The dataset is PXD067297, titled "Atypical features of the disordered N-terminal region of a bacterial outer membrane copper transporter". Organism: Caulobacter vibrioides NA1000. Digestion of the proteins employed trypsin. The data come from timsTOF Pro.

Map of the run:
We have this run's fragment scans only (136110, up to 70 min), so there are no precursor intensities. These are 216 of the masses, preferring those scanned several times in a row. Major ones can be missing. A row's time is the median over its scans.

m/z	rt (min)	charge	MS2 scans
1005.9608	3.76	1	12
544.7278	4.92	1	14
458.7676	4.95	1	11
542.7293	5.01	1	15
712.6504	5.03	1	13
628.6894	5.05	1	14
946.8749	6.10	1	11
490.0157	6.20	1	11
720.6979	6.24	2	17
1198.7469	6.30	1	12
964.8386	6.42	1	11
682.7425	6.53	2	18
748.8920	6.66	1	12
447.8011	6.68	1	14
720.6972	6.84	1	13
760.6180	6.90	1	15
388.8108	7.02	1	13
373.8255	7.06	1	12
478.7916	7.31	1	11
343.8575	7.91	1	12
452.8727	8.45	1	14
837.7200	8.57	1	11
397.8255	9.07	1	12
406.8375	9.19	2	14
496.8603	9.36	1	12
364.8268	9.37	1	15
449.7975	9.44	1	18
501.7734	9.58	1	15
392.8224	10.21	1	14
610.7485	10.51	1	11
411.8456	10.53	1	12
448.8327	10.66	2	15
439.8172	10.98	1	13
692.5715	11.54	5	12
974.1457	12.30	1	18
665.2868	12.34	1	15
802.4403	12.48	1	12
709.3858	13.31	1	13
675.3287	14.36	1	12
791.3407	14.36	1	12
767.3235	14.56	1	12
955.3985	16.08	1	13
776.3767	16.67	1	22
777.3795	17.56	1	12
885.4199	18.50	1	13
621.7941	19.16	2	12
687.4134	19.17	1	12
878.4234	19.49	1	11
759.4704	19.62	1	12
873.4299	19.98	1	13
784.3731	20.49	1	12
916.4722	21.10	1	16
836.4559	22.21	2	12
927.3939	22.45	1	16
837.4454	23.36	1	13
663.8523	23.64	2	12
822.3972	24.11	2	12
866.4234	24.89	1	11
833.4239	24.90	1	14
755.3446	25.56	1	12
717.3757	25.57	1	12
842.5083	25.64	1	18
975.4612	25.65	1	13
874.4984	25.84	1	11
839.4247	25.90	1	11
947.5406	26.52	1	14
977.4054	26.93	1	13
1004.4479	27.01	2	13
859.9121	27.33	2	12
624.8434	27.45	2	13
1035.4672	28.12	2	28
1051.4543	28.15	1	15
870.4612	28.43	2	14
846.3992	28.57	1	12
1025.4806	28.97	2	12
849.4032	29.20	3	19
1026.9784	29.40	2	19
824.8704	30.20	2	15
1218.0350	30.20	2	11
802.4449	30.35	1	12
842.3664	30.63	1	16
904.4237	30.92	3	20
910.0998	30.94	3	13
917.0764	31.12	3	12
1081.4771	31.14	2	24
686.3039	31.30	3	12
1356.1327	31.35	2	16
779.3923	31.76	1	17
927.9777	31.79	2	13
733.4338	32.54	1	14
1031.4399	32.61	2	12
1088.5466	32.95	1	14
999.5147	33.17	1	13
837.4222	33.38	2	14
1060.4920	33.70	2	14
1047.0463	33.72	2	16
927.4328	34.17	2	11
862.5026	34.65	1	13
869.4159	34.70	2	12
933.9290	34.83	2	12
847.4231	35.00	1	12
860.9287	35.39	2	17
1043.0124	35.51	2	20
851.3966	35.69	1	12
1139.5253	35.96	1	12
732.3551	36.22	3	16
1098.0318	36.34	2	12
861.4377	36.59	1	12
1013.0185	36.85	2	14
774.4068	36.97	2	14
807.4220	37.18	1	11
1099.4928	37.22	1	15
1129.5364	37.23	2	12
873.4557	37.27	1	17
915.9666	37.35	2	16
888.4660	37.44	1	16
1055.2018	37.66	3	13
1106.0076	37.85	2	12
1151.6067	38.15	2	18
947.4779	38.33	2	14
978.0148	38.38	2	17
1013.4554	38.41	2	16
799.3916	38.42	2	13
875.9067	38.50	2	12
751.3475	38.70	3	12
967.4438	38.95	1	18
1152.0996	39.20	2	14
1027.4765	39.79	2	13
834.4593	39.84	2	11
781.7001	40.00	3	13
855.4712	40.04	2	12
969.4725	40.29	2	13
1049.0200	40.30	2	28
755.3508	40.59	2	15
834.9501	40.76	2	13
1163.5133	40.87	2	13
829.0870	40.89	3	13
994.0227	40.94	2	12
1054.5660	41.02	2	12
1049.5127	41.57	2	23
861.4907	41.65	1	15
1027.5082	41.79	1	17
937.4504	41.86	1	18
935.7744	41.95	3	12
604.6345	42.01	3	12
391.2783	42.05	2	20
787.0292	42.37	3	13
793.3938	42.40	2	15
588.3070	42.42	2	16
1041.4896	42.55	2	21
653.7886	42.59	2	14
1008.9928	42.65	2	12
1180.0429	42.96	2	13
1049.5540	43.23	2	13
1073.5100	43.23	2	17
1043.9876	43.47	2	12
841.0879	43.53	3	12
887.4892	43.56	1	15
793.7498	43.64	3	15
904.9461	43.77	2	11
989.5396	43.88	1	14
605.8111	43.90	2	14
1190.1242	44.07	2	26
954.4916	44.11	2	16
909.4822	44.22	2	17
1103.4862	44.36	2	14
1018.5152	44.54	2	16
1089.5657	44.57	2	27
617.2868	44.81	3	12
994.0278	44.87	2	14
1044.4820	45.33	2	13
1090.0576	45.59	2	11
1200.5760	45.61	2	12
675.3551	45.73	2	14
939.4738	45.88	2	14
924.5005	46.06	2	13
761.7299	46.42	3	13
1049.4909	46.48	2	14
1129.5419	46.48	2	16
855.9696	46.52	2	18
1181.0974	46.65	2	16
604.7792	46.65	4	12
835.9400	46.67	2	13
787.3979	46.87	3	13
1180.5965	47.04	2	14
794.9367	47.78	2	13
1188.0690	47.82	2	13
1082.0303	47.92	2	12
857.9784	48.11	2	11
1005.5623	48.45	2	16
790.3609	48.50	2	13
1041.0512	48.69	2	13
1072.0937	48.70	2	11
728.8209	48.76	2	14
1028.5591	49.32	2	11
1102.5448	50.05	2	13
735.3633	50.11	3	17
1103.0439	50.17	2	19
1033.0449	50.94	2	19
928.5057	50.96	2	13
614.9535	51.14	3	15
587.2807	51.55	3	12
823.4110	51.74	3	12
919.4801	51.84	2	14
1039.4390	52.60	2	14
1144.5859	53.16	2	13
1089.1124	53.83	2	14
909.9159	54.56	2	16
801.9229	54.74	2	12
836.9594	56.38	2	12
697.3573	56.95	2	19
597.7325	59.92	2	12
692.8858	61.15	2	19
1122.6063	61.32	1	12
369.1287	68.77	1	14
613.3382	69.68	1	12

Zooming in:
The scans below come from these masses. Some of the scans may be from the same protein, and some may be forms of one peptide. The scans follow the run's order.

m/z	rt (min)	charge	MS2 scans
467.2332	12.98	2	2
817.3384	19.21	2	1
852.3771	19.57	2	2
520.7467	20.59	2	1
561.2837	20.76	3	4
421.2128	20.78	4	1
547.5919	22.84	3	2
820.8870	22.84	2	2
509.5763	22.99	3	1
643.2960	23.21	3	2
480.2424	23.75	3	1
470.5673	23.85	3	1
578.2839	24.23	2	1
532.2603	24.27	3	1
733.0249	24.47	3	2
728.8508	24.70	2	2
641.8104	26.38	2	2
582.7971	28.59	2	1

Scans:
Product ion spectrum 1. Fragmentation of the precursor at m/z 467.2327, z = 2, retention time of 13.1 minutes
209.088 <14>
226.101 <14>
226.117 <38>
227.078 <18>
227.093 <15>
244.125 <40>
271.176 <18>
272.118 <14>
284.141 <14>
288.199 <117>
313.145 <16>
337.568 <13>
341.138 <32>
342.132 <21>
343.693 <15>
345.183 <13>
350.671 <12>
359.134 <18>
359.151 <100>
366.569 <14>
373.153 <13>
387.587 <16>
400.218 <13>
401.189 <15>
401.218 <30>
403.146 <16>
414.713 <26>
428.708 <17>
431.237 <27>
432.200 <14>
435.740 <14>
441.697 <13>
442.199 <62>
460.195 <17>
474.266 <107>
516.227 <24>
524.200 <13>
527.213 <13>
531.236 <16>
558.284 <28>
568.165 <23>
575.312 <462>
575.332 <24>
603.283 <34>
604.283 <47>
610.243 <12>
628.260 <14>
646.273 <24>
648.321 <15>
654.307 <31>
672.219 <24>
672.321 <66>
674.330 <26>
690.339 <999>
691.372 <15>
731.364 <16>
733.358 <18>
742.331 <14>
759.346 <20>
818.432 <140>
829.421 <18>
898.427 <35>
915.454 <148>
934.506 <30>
Rank 1: DKDTGELR
Match confidence: 0.99
From: Large ribosomal subunit protein bL32 (rpmF, B8GW65)
Ions assigned:
288.199: y2
474.266: y4
575.312: y5
690.339: y6
818.432: y7
244.125: b2
359.151: b3
460.195: b4
646.273: b6
759.346: b7
271.176: y2-NH3
400.218: y3-NH3
558.284: y5-NH3
672.321: y6-H2O
226.117: b2-H2O
341.138: b3-H2O
342.132: b3-NH3
442.199: b4-H2O
628.260: b6-H2O
742.331: b7-NH3
403.146: internal-DTGE

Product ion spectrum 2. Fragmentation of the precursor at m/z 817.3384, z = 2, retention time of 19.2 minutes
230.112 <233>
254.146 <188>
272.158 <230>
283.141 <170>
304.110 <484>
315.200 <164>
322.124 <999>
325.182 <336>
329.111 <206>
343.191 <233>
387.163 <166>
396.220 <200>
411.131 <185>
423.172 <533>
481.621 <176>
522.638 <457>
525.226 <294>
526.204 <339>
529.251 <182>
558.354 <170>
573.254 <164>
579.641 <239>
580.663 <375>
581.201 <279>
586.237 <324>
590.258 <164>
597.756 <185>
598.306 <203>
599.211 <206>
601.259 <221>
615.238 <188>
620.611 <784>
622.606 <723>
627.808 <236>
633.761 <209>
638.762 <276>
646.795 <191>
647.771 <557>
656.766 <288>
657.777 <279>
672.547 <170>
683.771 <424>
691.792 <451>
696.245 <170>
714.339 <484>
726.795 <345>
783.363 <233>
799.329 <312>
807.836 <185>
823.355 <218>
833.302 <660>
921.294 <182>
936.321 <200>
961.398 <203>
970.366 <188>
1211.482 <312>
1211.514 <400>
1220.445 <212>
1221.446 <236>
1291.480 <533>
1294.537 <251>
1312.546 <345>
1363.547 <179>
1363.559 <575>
Rank 1: ISAAADGQSC(+57.02)SYTSSE
Match confidence: 0.99
From: Exported protein (CCNA_01521, A0A0H3C6U0)
Ions assigned:
322.124: y3
423.172: y4
586.237: y5
833.302: y7
1220.445: y11
1291.480: y12
272.158: b3
343.191: b4
529.251: b6
714.339: b8
961.398: b10
1211.514: b12
1312.546: b13
304.110: y3-H2O
254.146: b3-H2O
325.182: b4-H2O
396.220: b5-H2O
783.363: b9-H2O
1294.537: b13-H2O
315.200: a4
230.112: internal-SAA
411.131: internal-C(+57.02)SY
1221.446: y11 13C

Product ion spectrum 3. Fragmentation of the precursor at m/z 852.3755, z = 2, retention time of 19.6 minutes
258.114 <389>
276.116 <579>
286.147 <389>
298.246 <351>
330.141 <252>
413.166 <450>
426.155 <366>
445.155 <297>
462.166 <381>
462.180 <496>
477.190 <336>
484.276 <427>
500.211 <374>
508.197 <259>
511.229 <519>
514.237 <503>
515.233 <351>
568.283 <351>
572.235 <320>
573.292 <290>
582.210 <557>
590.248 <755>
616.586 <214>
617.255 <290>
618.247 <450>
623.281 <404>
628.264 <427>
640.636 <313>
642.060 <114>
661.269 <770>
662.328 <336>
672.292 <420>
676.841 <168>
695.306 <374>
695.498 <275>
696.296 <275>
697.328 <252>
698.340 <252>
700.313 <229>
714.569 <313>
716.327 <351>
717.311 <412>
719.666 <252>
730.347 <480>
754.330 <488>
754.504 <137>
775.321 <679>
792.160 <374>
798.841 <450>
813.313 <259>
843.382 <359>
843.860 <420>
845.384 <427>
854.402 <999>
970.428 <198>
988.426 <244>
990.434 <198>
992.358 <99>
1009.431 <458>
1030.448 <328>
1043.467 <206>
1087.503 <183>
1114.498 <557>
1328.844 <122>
Rank 1: TDGGQASVNVNAQDAQE
Match confidence: 0.85
From: Exported protein (CCNA_01521, A0A0H3C6U0)
Ions assigned:
276.116: y2
462.180: y4
590.248: y5
661.269: y6
775.321: y7
988.426: y9
1087.503: y10
617.255: b7
716.327: b8
1043.467: b11
1114.498: b12
445.155: y4-NH3
572.235: y5-H2O
970.428: y9-H2O
843.382: precursor-H2O^2
843.860: precursor-NH3^2

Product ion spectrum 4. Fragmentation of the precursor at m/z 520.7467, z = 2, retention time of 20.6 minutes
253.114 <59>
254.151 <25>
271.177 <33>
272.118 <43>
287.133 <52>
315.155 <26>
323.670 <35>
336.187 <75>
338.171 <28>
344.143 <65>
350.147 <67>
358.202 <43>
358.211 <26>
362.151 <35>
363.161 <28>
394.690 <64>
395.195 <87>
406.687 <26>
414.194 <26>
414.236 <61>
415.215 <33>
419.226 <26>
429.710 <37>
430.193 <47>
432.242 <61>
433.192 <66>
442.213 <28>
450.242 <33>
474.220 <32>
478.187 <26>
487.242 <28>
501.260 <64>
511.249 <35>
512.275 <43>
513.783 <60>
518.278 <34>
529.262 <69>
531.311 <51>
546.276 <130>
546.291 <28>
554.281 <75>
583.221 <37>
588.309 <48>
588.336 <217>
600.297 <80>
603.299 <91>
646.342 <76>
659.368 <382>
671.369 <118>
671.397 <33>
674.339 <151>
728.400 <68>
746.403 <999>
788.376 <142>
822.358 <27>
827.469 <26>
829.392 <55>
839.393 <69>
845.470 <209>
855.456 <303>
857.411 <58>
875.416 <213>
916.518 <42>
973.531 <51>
Rank 1: SHHALGANSF
Match confidence: 0.99
From: Large ribosomal subunit protein bL32 (rpmF, B8GW65)
Ions assigned:
253.114: y2
362.151: b3
433.192: b4
546.276: b5
603.299: b6
674.339: b7
788.376: b8
394.690: b8^2
875.416: b9
478.187: y5-NH3
344.143: b3-H2O
857.411: b9-H2O
518.278: a5
646.342: a7

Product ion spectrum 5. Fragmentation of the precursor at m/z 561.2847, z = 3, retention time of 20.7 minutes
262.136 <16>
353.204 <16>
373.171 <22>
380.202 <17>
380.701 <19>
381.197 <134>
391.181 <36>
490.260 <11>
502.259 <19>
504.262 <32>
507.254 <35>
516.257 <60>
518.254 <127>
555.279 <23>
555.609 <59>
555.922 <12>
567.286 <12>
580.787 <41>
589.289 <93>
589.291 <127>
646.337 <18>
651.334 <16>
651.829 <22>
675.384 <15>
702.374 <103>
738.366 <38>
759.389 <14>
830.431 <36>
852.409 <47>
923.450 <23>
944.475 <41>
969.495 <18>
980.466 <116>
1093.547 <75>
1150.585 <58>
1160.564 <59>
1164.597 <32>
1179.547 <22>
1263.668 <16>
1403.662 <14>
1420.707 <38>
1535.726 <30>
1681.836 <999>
Rank 1: RSHHALGANSFIEDK
Match confidence: 0.99
From: Large ribosomal subunit protein bL32 (rpmF, B8GW65)
Ions assigned:
262.136: y2
391.181: y3
504.262: y4
651.334: y5
738.366: y6
852.409: y7
923.450: y8
980.466: y9
1093.547: y10
1164.597: y11
381.197: b3
518.254: b4
589.291: b5
702.374: b6
759.389: b7
380.202: b7^2
830.431: b8
944.475: b9
516.257: b10^2
646.337: b12^2
1420.707: b13
1535.726: b14
373.171: y3-H2O
507.254: b10-H2O^2
1160.564: b11-H2O
580.787: b11-H2O^2
1403.662: b13-NH3
353.204: a3
490.260: a4
555.279: precursor-H2O^3
555.609: precursor-NH3^3
1681.836: precursor

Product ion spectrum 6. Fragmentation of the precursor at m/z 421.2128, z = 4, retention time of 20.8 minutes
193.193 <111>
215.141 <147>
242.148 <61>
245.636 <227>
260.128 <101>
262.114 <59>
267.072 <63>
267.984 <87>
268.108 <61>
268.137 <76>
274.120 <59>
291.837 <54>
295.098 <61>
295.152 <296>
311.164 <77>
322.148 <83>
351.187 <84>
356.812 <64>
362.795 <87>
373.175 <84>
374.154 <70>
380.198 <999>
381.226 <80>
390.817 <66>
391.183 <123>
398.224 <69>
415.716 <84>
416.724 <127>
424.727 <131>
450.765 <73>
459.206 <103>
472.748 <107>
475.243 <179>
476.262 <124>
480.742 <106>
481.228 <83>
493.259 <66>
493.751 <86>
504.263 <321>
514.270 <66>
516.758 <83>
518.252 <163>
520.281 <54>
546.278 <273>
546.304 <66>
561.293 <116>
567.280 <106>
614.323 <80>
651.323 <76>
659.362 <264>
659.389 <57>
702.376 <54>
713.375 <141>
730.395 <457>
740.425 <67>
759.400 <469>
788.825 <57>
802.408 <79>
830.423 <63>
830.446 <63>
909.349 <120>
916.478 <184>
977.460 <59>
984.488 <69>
Same neutral mass as scan 5, at another charge and at about the same time. The peaks in common include that scan's b4, b6, b7, b7^2, b8, y3, y4 and y5.
Rank 1: RSHHALGANSFIEDK
Match confidence: 0.99
From: Large ribosomal subunit protein bL32 (rpmF, B8GW65)
Ions assigned:
391.183: y3
504.263: y4
651.323: y5
518.252: b4
295.152: b5^2
702.376: b6
759.400: b7
380.198: b7^2
830.446: b8
415.716: b8^2
472.748: b9^2
373.175: y3-H2O
374.154: y3-NH3
242.148: internal-ALG

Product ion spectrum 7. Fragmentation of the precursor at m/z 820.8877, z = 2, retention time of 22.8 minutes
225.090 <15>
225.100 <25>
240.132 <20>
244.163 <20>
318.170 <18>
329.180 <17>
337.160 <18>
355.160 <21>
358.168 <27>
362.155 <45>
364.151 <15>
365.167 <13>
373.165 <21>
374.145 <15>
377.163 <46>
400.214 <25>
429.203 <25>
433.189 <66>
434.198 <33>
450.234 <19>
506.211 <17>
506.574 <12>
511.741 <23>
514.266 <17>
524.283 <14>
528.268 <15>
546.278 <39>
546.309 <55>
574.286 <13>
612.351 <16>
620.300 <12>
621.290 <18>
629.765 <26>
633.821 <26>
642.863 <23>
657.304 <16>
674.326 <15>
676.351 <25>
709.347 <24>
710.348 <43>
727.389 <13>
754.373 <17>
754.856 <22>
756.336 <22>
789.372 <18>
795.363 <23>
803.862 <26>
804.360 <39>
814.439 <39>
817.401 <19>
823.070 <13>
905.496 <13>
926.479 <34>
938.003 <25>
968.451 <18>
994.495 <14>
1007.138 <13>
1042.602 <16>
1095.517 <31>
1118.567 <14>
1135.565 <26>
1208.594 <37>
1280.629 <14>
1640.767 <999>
Compared with scan 4, the neutral mass is about 600.28 Da heavier. Recurring here: that scan's b3, b4, b5 and b7.
Rank 1: SHHALGANSFIEDKD
Match confidence: 0.99
From: Large ribosomal subunit protein bL32 (rpmF, B8GW65)
Ions assigned:
377.163: y3
506.211: y4
1208.594: y11
225.100: b2
362.155: b3
433.189: b4
546.278: b5
674.326: b7
511.741: b10^2
1135.565: b11
754.373: b14^2
528.268: b5-H2O
429.203: b9-H2O^2
1640.767: precursor

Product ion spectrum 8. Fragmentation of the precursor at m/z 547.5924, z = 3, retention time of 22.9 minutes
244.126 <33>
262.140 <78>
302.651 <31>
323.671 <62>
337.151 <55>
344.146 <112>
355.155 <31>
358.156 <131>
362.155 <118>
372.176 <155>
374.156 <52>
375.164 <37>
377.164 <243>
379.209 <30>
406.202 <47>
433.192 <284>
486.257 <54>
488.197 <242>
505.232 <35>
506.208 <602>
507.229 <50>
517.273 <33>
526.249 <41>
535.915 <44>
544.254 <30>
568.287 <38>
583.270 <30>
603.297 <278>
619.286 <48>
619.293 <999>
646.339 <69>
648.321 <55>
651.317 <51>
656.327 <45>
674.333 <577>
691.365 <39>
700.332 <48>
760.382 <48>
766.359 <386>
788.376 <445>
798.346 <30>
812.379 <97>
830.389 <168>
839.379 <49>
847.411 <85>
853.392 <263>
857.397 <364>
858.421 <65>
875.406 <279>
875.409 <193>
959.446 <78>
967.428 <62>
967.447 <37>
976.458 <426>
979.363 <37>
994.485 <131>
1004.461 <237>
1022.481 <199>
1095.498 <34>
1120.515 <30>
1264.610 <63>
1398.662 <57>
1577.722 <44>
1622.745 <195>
Same neutral mass as scan 7, at another charge and at about the same time. Shared peaks include that scan's b3, b4, b7, y3 and y4.
Rank 1: SHHALGANSFIEDKD
Match confidence: 0.99
From: Large ribosomal subunit protein bL32 (rpmF, B8GW65)
Ions assigned:
262.140: y2
377.164: y3
506.208: y4
619.293: y5
766.359: y6
853.392: y7
967.428: y8
1095.498: y10
362.155: b3
433.192: b4
603.297: b6
674.333: b7
788.376: b8
875.409: b9
1022.481: b10
568.287: b11^2
1264.610: b12
244.126: y2-H2O
488.197: y4-H2O
375.164: y6-NH3^2
1398.662: y13-H2O
700.332: y13-NH3^2
344.146: b3-H2O
656.327: b7-H2O
857.397: b9-H2O
1004.461: b10-H2O
646.339: a7
760.382: a8
847.411: a9
994.485: a10
379.209: internal-HALG
486.257: internal-IEDK

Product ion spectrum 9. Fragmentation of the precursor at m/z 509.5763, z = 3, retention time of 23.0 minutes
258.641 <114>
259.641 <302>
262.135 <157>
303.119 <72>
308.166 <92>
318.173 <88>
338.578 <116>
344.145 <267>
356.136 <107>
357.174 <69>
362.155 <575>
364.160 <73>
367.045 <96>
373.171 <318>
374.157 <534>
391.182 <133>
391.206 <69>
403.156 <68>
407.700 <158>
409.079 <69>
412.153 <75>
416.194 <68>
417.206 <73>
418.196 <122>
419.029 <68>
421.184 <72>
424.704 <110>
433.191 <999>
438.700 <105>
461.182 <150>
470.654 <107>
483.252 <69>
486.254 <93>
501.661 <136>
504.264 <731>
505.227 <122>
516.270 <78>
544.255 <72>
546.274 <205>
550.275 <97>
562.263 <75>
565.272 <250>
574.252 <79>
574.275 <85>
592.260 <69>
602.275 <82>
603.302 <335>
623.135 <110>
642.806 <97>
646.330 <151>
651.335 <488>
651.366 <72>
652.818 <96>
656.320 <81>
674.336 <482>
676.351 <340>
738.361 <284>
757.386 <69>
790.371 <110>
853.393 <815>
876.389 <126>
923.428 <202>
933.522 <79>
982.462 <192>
Compared with scan 8, this peptide measures about 114.05 Da lighter. Shared peaks include scan 8's b3, b4, b6 and b7. Moved by the same mass: scan 8's y8 to 853.393 (y7 here).
Rank 1: SHHALGAN(+0.98)SFIEDK
Match confidence: 0.99
From: Large ribosomal subunit protein bL32 (rpmF, B8GW65)
Ions assigned:
262.135: y2
391.182: y3
504.264: y4
651.335: y5
738.361: y6
853.393: y7
362.155: b3
433.191: b4
546.274: b5
603.302: b6
674.336: b7
876.389: b9
438.700: b9^2
373.171: y3-H2O
374.157: y3-NH3
486.254: y4-H2O
418.196: y7-H2O^2
574.275: y11-H2O^2
642.806: y12-H2O^2
344.145: b3-H2O
656.320: b7-H2O
357.174: internal-LGAN(+0.98)
505.227: internal-FIED

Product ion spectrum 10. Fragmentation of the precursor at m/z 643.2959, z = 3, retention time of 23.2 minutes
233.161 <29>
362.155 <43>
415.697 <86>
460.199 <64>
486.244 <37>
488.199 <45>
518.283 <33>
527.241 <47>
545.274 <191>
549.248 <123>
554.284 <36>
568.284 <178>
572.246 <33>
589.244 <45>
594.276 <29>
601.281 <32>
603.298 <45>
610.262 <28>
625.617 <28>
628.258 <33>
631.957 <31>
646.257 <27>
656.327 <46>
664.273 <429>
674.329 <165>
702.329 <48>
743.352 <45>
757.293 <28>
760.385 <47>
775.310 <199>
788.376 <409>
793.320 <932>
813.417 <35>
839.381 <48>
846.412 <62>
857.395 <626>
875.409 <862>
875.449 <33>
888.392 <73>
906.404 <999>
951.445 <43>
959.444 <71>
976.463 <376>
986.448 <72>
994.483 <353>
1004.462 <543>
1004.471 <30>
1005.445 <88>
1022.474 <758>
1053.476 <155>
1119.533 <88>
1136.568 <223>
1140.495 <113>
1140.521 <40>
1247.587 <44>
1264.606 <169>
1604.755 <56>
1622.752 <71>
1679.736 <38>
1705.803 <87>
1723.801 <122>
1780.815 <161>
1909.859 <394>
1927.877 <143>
Against scan 7, the neutral mass is about 287.11 Da heavier. Shared peaks include scan 7's b3 and b7. Shifted by that mass: that scan's y3 to 664.273 (y6 here), y4 to 793.320 (y7 here).
Rank 1: SHHALGANSFIEDKDTGE
Match confidence: 0.99
From: Large ribosomal subunit protein bL32 (rpmF, B8GW65)
Ions assigned:
549.248: y5
664.273: y6
793.320: y7
906.404: y8
1053.476: y9
527.241: y9^2
1140.495: y10
362.155: b3
603.298: b6
674.329: b7
788.376: b8
875.409: b9
1022.474: b10
568.284: b11^2
1264.606: b12
1622.752: b15
1723.801: b16
1780.815: b17
646.257: y6-H2O
775.310: y7-H2O
888.392: y8-H2O
656.327: b7-H2O
857.395: b9-H2O
1004.471: b10-H2O
1005.445: b10-NH3
1247.587: b12-NH3
1604.755: b15-H2O
1705.803: b16-H2O
760.385: a8
994.483: a10
1927.877: precursor
460.199: internal-DKDT
488.199: internal-EDKD

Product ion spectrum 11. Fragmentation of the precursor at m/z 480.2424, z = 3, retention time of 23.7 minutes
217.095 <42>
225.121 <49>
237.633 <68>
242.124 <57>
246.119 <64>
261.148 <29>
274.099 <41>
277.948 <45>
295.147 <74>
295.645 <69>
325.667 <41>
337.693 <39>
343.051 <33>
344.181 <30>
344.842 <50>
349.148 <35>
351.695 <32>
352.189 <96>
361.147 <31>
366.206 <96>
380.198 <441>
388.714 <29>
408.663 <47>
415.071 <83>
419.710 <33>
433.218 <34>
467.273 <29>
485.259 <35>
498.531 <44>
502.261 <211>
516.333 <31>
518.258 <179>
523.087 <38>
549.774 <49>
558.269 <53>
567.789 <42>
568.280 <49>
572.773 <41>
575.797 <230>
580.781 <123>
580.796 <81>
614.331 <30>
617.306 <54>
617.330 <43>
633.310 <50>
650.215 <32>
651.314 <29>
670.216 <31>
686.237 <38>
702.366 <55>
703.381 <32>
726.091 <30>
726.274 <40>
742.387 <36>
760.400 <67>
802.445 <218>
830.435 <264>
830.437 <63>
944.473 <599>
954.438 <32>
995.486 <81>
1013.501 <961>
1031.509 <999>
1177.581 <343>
Against scan 6, this peptide measures about 243.12 Da lighter. The peaks in common include scan 6's b4, b5^2, b6, b7^2 and b8. Moved by the same mass: that scan's y4 to 261.148 (y2 here).
Rank 1: RSHHALGANSFIE
Match confidence: 0.99
From: Large ribosomal subunit protein bL32 (rpmF, B8GW65)
Ions assigned:
261.148: y2
518.258: b4
295.147: b5^2
702.366: b6
351.695: b6^2
380.198: b7^2
830.437: b8
944.473: b9
1031.509: b10
1177.581: y11-H2O
633.310: y12-NH3^2
742.387: b7-NH3
1013.501: b10-H2O
580.796: b11-H2O^2
802.445: a8
349.148: internal-NSF

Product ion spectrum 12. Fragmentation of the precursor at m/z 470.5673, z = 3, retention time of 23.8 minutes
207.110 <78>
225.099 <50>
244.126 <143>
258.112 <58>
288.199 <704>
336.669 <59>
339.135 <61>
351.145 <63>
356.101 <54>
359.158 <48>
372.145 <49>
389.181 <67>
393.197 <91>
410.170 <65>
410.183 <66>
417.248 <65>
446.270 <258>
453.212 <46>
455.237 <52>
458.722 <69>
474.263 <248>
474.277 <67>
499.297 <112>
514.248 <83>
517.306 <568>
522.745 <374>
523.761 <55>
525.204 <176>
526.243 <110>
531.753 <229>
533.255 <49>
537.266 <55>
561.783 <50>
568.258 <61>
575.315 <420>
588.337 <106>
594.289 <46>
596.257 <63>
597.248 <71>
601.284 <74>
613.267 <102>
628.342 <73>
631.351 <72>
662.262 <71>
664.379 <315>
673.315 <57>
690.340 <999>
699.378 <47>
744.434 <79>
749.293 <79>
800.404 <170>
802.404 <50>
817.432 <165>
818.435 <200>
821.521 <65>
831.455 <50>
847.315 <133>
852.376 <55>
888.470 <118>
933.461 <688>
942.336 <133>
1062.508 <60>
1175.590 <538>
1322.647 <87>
Against scan 1, the neutral mass is about 476.23 Da heavier. The peaks in common include scan 1's y2, y4, y5, y6 and y7.
Rank 1: SFIEDKDTGELR
Match confidence: 0.99
From: Large ribosomal subunit protein bL32 (rpmF, B8GW65)
Ions assigned:
288.199: y2
417.248: y3
474.263: y4
575.315: y5
690.340: y6
818.435: y7
933.461: y8
1062.508: y9
531.753: y9^2
1175.590: y10
1322.647: y11
673.315: y6-NH3
336.669: y6-H2O^2
458.722: y8-NH3^2
522.745: y9-H2O^2
207.110: a2
359.158: internal-DKD

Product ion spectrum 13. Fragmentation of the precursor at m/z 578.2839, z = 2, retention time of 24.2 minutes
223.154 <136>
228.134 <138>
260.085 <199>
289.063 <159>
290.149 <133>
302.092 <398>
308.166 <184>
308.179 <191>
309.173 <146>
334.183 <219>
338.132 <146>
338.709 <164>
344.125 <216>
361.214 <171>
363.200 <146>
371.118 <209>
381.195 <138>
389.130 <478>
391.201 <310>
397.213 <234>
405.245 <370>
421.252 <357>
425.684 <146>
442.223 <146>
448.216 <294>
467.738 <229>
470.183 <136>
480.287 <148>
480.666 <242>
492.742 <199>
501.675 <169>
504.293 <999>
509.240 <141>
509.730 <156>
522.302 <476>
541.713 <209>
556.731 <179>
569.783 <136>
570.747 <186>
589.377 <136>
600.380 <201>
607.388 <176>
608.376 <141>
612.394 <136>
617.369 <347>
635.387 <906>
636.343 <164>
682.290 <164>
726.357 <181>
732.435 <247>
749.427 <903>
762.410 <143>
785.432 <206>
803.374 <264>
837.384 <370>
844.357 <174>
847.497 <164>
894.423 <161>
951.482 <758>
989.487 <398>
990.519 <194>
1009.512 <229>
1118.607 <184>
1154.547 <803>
Rank 1: IGHLTINSDGE
Match confidence: 0.99
From: Exported protein (CCNA_01521, A0A0H3C6U0)
Ions assigned:
308.166: b3
421.252: b4
522.302: b5
635.387: b6
749.427: b7
951.482: b9
302.092: y3-H2O
389.130: y4-H2O
504.293: b5-H2O
617.369: b6-H2O
467.738: b9-NH3^2
607.388: a6
260.085: internal-SDG

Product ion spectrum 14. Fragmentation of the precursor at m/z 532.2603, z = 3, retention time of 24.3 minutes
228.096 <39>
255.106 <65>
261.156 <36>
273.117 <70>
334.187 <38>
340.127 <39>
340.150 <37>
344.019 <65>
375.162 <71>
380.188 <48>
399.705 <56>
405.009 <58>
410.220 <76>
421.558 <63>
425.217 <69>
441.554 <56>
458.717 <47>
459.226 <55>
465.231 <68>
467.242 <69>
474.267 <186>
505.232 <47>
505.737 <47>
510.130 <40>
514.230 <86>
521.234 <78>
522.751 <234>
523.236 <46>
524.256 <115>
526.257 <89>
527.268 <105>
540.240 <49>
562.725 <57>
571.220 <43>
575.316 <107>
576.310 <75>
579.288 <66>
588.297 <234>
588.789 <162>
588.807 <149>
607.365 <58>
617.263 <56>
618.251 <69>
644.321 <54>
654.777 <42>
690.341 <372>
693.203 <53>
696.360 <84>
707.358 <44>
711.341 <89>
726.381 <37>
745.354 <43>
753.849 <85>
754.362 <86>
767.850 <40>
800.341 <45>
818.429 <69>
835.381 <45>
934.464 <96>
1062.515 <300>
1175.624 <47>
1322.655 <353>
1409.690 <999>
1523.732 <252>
Compared with scan 12, this peptide measures about 185.08 Da heavier. The peaks in common include that scan's y4, y5, y6, y7, y9 and y11.
Rank 1: ANSFIEDKDTGELR
Match confidence: 0.99
From: Large ribosomal subunit protein bL32 (rpmF, B8GW65)
Ions assigned:
474.267: y4
575.316: y5
690.341: y6
818.429: y7
467.242: y8^2
1062.515: y9
588.297: y10^2
1322.655: y11
1409.690: y12
1523.732: y13
273.117: b3
458.717: y8-NH3^2
522.751: y9-H2O^2
523.236: y9-NH3^2
579.288: y10-H2O^2
753.849: y13-NH3^2
255.106: b3-H2O
526.257: precursor-H2O^3
505.232: internal-FIED

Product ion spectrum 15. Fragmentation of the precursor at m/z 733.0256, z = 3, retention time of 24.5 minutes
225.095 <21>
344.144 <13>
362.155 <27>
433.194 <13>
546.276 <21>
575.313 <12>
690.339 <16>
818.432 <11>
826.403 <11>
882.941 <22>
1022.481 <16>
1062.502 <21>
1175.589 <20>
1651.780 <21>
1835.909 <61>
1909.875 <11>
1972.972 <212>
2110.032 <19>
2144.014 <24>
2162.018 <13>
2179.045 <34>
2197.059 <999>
Relative to scan 10, the neutral mass is about 269.19 Da heavier. The peaks in common include scan 10's b3 and b10. Moved by the same mass: scan 10's y5 to 818.432 (y7 here), y7 to 1062.502 (y9 here), y8 to 1175.589 (y10 here).
Rank 1: SHHALGANSFIEDKDTGELR
Match confidence: 0.99
From: Large ribosomal subunit protein bL32 (rpmF, B8GW65)
Ions assigned:
575.313: y5
690.339: y6
818.432: y7
1062.502: y9
1175.589: y10
1651.780: y15
826.403: y15^2
882.941: y16^2
1835.909: y17
1972.972: y18
2110.032: y19
225.095: b2
362.155: b3
433.194: b4
546.276: b5
1022.481: b10
1909.875: b18
344.144: b3-H2O
2197.059: precursor

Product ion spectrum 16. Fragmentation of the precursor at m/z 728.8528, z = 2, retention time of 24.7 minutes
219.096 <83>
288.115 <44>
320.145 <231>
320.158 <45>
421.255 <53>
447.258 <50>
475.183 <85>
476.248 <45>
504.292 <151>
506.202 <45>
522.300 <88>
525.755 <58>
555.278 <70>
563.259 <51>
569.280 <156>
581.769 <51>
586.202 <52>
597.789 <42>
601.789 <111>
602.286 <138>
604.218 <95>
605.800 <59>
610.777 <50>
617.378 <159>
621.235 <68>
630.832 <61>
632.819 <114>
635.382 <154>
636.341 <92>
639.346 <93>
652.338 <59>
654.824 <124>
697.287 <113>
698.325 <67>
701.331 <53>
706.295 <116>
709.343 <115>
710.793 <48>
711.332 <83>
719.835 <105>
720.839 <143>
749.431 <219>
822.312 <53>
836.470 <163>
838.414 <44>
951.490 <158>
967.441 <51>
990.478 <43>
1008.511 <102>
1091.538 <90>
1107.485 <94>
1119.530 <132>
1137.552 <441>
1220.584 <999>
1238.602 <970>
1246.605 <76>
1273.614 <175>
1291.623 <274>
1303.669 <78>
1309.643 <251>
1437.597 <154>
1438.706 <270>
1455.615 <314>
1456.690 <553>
Against scan 13, the neutral mass is about 301.14 Da heavier. Recurring here: that scan's b4, b5, b6, b7 and b9.
Rank 1: IGHLTINSDGETAE
Match confidence: 0.99
From: Exported protein (CCNA_01521, A0A0H3C6U0)
Ions assigned:
219.096: y2
320.145: y3
621.235: y6
822.312: y8
421.255: b4
522.300: b5
635.382: b6
749.431: b7
836.470: b8
951.490: b9
476.248: b9^2
1008.511: b10
1137.552: b11
569.280: b11^2
1238.602: b12
1309.643: b13
504.292: b5-H2O
617.378: b6-H2O
1220.584: b12-H2O
1291.623: b13-H2O
1456.690: precursor

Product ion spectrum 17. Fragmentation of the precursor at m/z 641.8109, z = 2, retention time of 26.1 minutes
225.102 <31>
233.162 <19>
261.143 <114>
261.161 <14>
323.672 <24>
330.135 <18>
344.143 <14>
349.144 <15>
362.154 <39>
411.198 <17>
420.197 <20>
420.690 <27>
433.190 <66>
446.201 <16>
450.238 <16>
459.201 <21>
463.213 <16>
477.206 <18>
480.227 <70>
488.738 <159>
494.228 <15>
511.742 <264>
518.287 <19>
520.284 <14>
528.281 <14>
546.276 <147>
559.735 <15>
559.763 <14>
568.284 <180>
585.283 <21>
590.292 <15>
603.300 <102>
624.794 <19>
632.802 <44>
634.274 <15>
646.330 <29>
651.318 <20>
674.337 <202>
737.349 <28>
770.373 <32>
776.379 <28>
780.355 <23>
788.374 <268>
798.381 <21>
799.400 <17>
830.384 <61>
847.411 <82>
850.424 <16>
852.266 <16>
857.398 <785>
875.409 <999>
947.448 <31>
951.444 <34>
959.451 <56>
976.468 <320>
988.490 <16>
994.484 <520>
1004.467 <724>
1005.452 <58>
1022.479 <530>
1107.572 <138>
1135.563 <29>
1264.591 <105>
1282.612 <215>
Relative to scan 11, this peptide measures about 156.10 Da lighter. The peaks in common include scan 11's y2. Shifted by that mass: that scan's b4 to 362.154 (b3 here), b6 to 546.276 (b5 here), b8 to 674.337 (b7 here), b9 to 788.374 (b8 here), b10 to 875.409 (b9 here).
Rank 1: SHHALGANSFIE
Match confidence: 0.99
From: Large ribosomal subunit protein bL32 (rpmF, B8GW65)
Ions assigned:
261.143: y2
737.349: y7
850.424: y8
225.102: b2
362.154: b3
433.190: b4
546.276: b5
603.300: b6
674.337: b7
788.374: b8
875.409: b9
1022.479: b10
511.742: b10^2
1135.563: b11
568.284: b11^2
344.143: b3-H2O
585.283: b6-H2O
770.373: b8-H2O
857.398: b9-H2O
1004.467: b10-H2O
1005.452: b10-NH3
559.763: b11-NH3^2
847.411: a9
994.484: a10
1107.572: a11
632.802: precursor-H2O^2
1282.612: precursor
233.162: internal-FI-CO
261.161: internal-FI

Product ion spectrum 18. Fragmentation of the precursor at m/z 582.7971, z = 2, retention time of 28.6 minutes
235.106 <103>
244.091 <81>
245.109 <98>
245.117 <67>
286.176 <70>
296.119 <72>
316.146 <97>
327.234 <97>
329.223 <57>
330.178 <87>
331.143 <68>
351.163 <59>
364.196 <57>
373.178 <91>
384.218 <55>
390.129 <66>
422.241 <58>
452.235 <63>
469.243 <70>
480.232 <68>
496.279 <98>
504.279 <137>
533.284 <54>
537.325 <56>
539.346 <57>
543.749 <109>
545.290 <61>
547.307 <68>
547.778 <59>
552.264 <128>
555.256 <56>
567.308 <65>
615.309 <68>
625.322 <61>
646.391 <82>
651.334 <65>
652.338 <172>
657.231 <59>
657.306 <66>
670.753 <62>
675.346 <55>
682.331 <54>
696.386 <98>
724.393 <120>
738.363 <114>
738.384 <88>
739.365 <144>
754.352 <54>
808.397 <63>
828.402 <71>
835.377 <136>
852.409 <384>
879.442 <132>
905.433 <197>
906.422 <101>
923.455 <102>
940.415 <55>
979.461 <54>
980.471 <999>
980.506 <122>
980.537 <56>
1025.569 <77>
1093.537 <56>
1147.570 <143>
Against scan 5, this peptide measures about 517.25 Da lighter. The peaks in common include that scan's y5, y6, y7, y8, y9 and y10.
Rank 1: ALGANSFIEDK
Match confidence: 0.99
From: Large ribosomal subunit protein bL32 (rpmF, B8GW65)
Ions assigned:
651.334: y5
738.363: y6
852.409: y7
923.455: y8
980.471: y9
1093.537: y10
245.117: y2-NH3
373.178: y3-H2O
835.377: y7-NH3
905.433: y8-H2O
906.422: y8-NH3

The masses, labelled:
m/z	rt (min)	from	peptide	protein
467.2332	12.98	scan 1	DKDTGELR	rpmF
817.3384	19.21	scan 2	ISAAADGQSC(+57.02)SYTSSE	Exported protein (A0A0H3C6U0)
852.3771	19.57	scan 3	TDGGQASVNVNAQDAQE	Exported protein (A0A0H3C6U0)
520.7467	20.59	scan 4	SHHALGANSF	rpmF
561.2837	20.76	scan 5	RSHHALGANSFIEDK	rpmF
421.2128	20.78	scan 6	RSHHALGANSFIEDK	rpmF
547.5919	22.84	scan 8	SHHALGANSFIEDKD	rpmF
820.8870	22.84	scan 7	SHHALGANSFIEDKD	rpmF
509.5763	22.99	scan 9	SHHALGAN(+0.98)SFIEDK	rpmF
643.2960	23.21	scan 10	SHHALGANSFIEDKDTGE	rpmF
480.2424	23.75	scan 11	RSHHALGANSFIE	rpmF
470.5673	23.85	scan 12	SFIEDKDTGELR	rpmF
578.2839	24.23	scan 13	IGHLTINSDGE	Exported protein (A0A0H3C6U0)
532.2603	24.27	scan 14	ANSFIEDKDTGELR	rpmF
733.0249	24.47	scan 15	SHHALGANSFIEDKDTGELR	rpmF
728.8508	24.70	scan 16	IGHLTINSDGETAE	Exported protein (A0A0H3C6U0)
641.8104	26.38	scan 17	SHHALGANSFIE	rpmF
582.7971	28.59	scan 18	ALGANSFIEDK	rpmF

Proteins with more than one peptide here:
- Scans 1, 4, 5, 6, 7, 8, 9, 10, 11, 12, 14, 15, 17 and 18: 12 peptides of Large ribosomal subunit protein bL32 (rpmF, B8GW65). These scans cover residues 17-37 of its 60 residues.
- Scans 2, 3, 13 and 16: 4 peptides of Exported protein (CCNA_01521, A0A0H3C6U0). These scans cover residues 60-75, 147-160 and 171-187 of its 271 residues.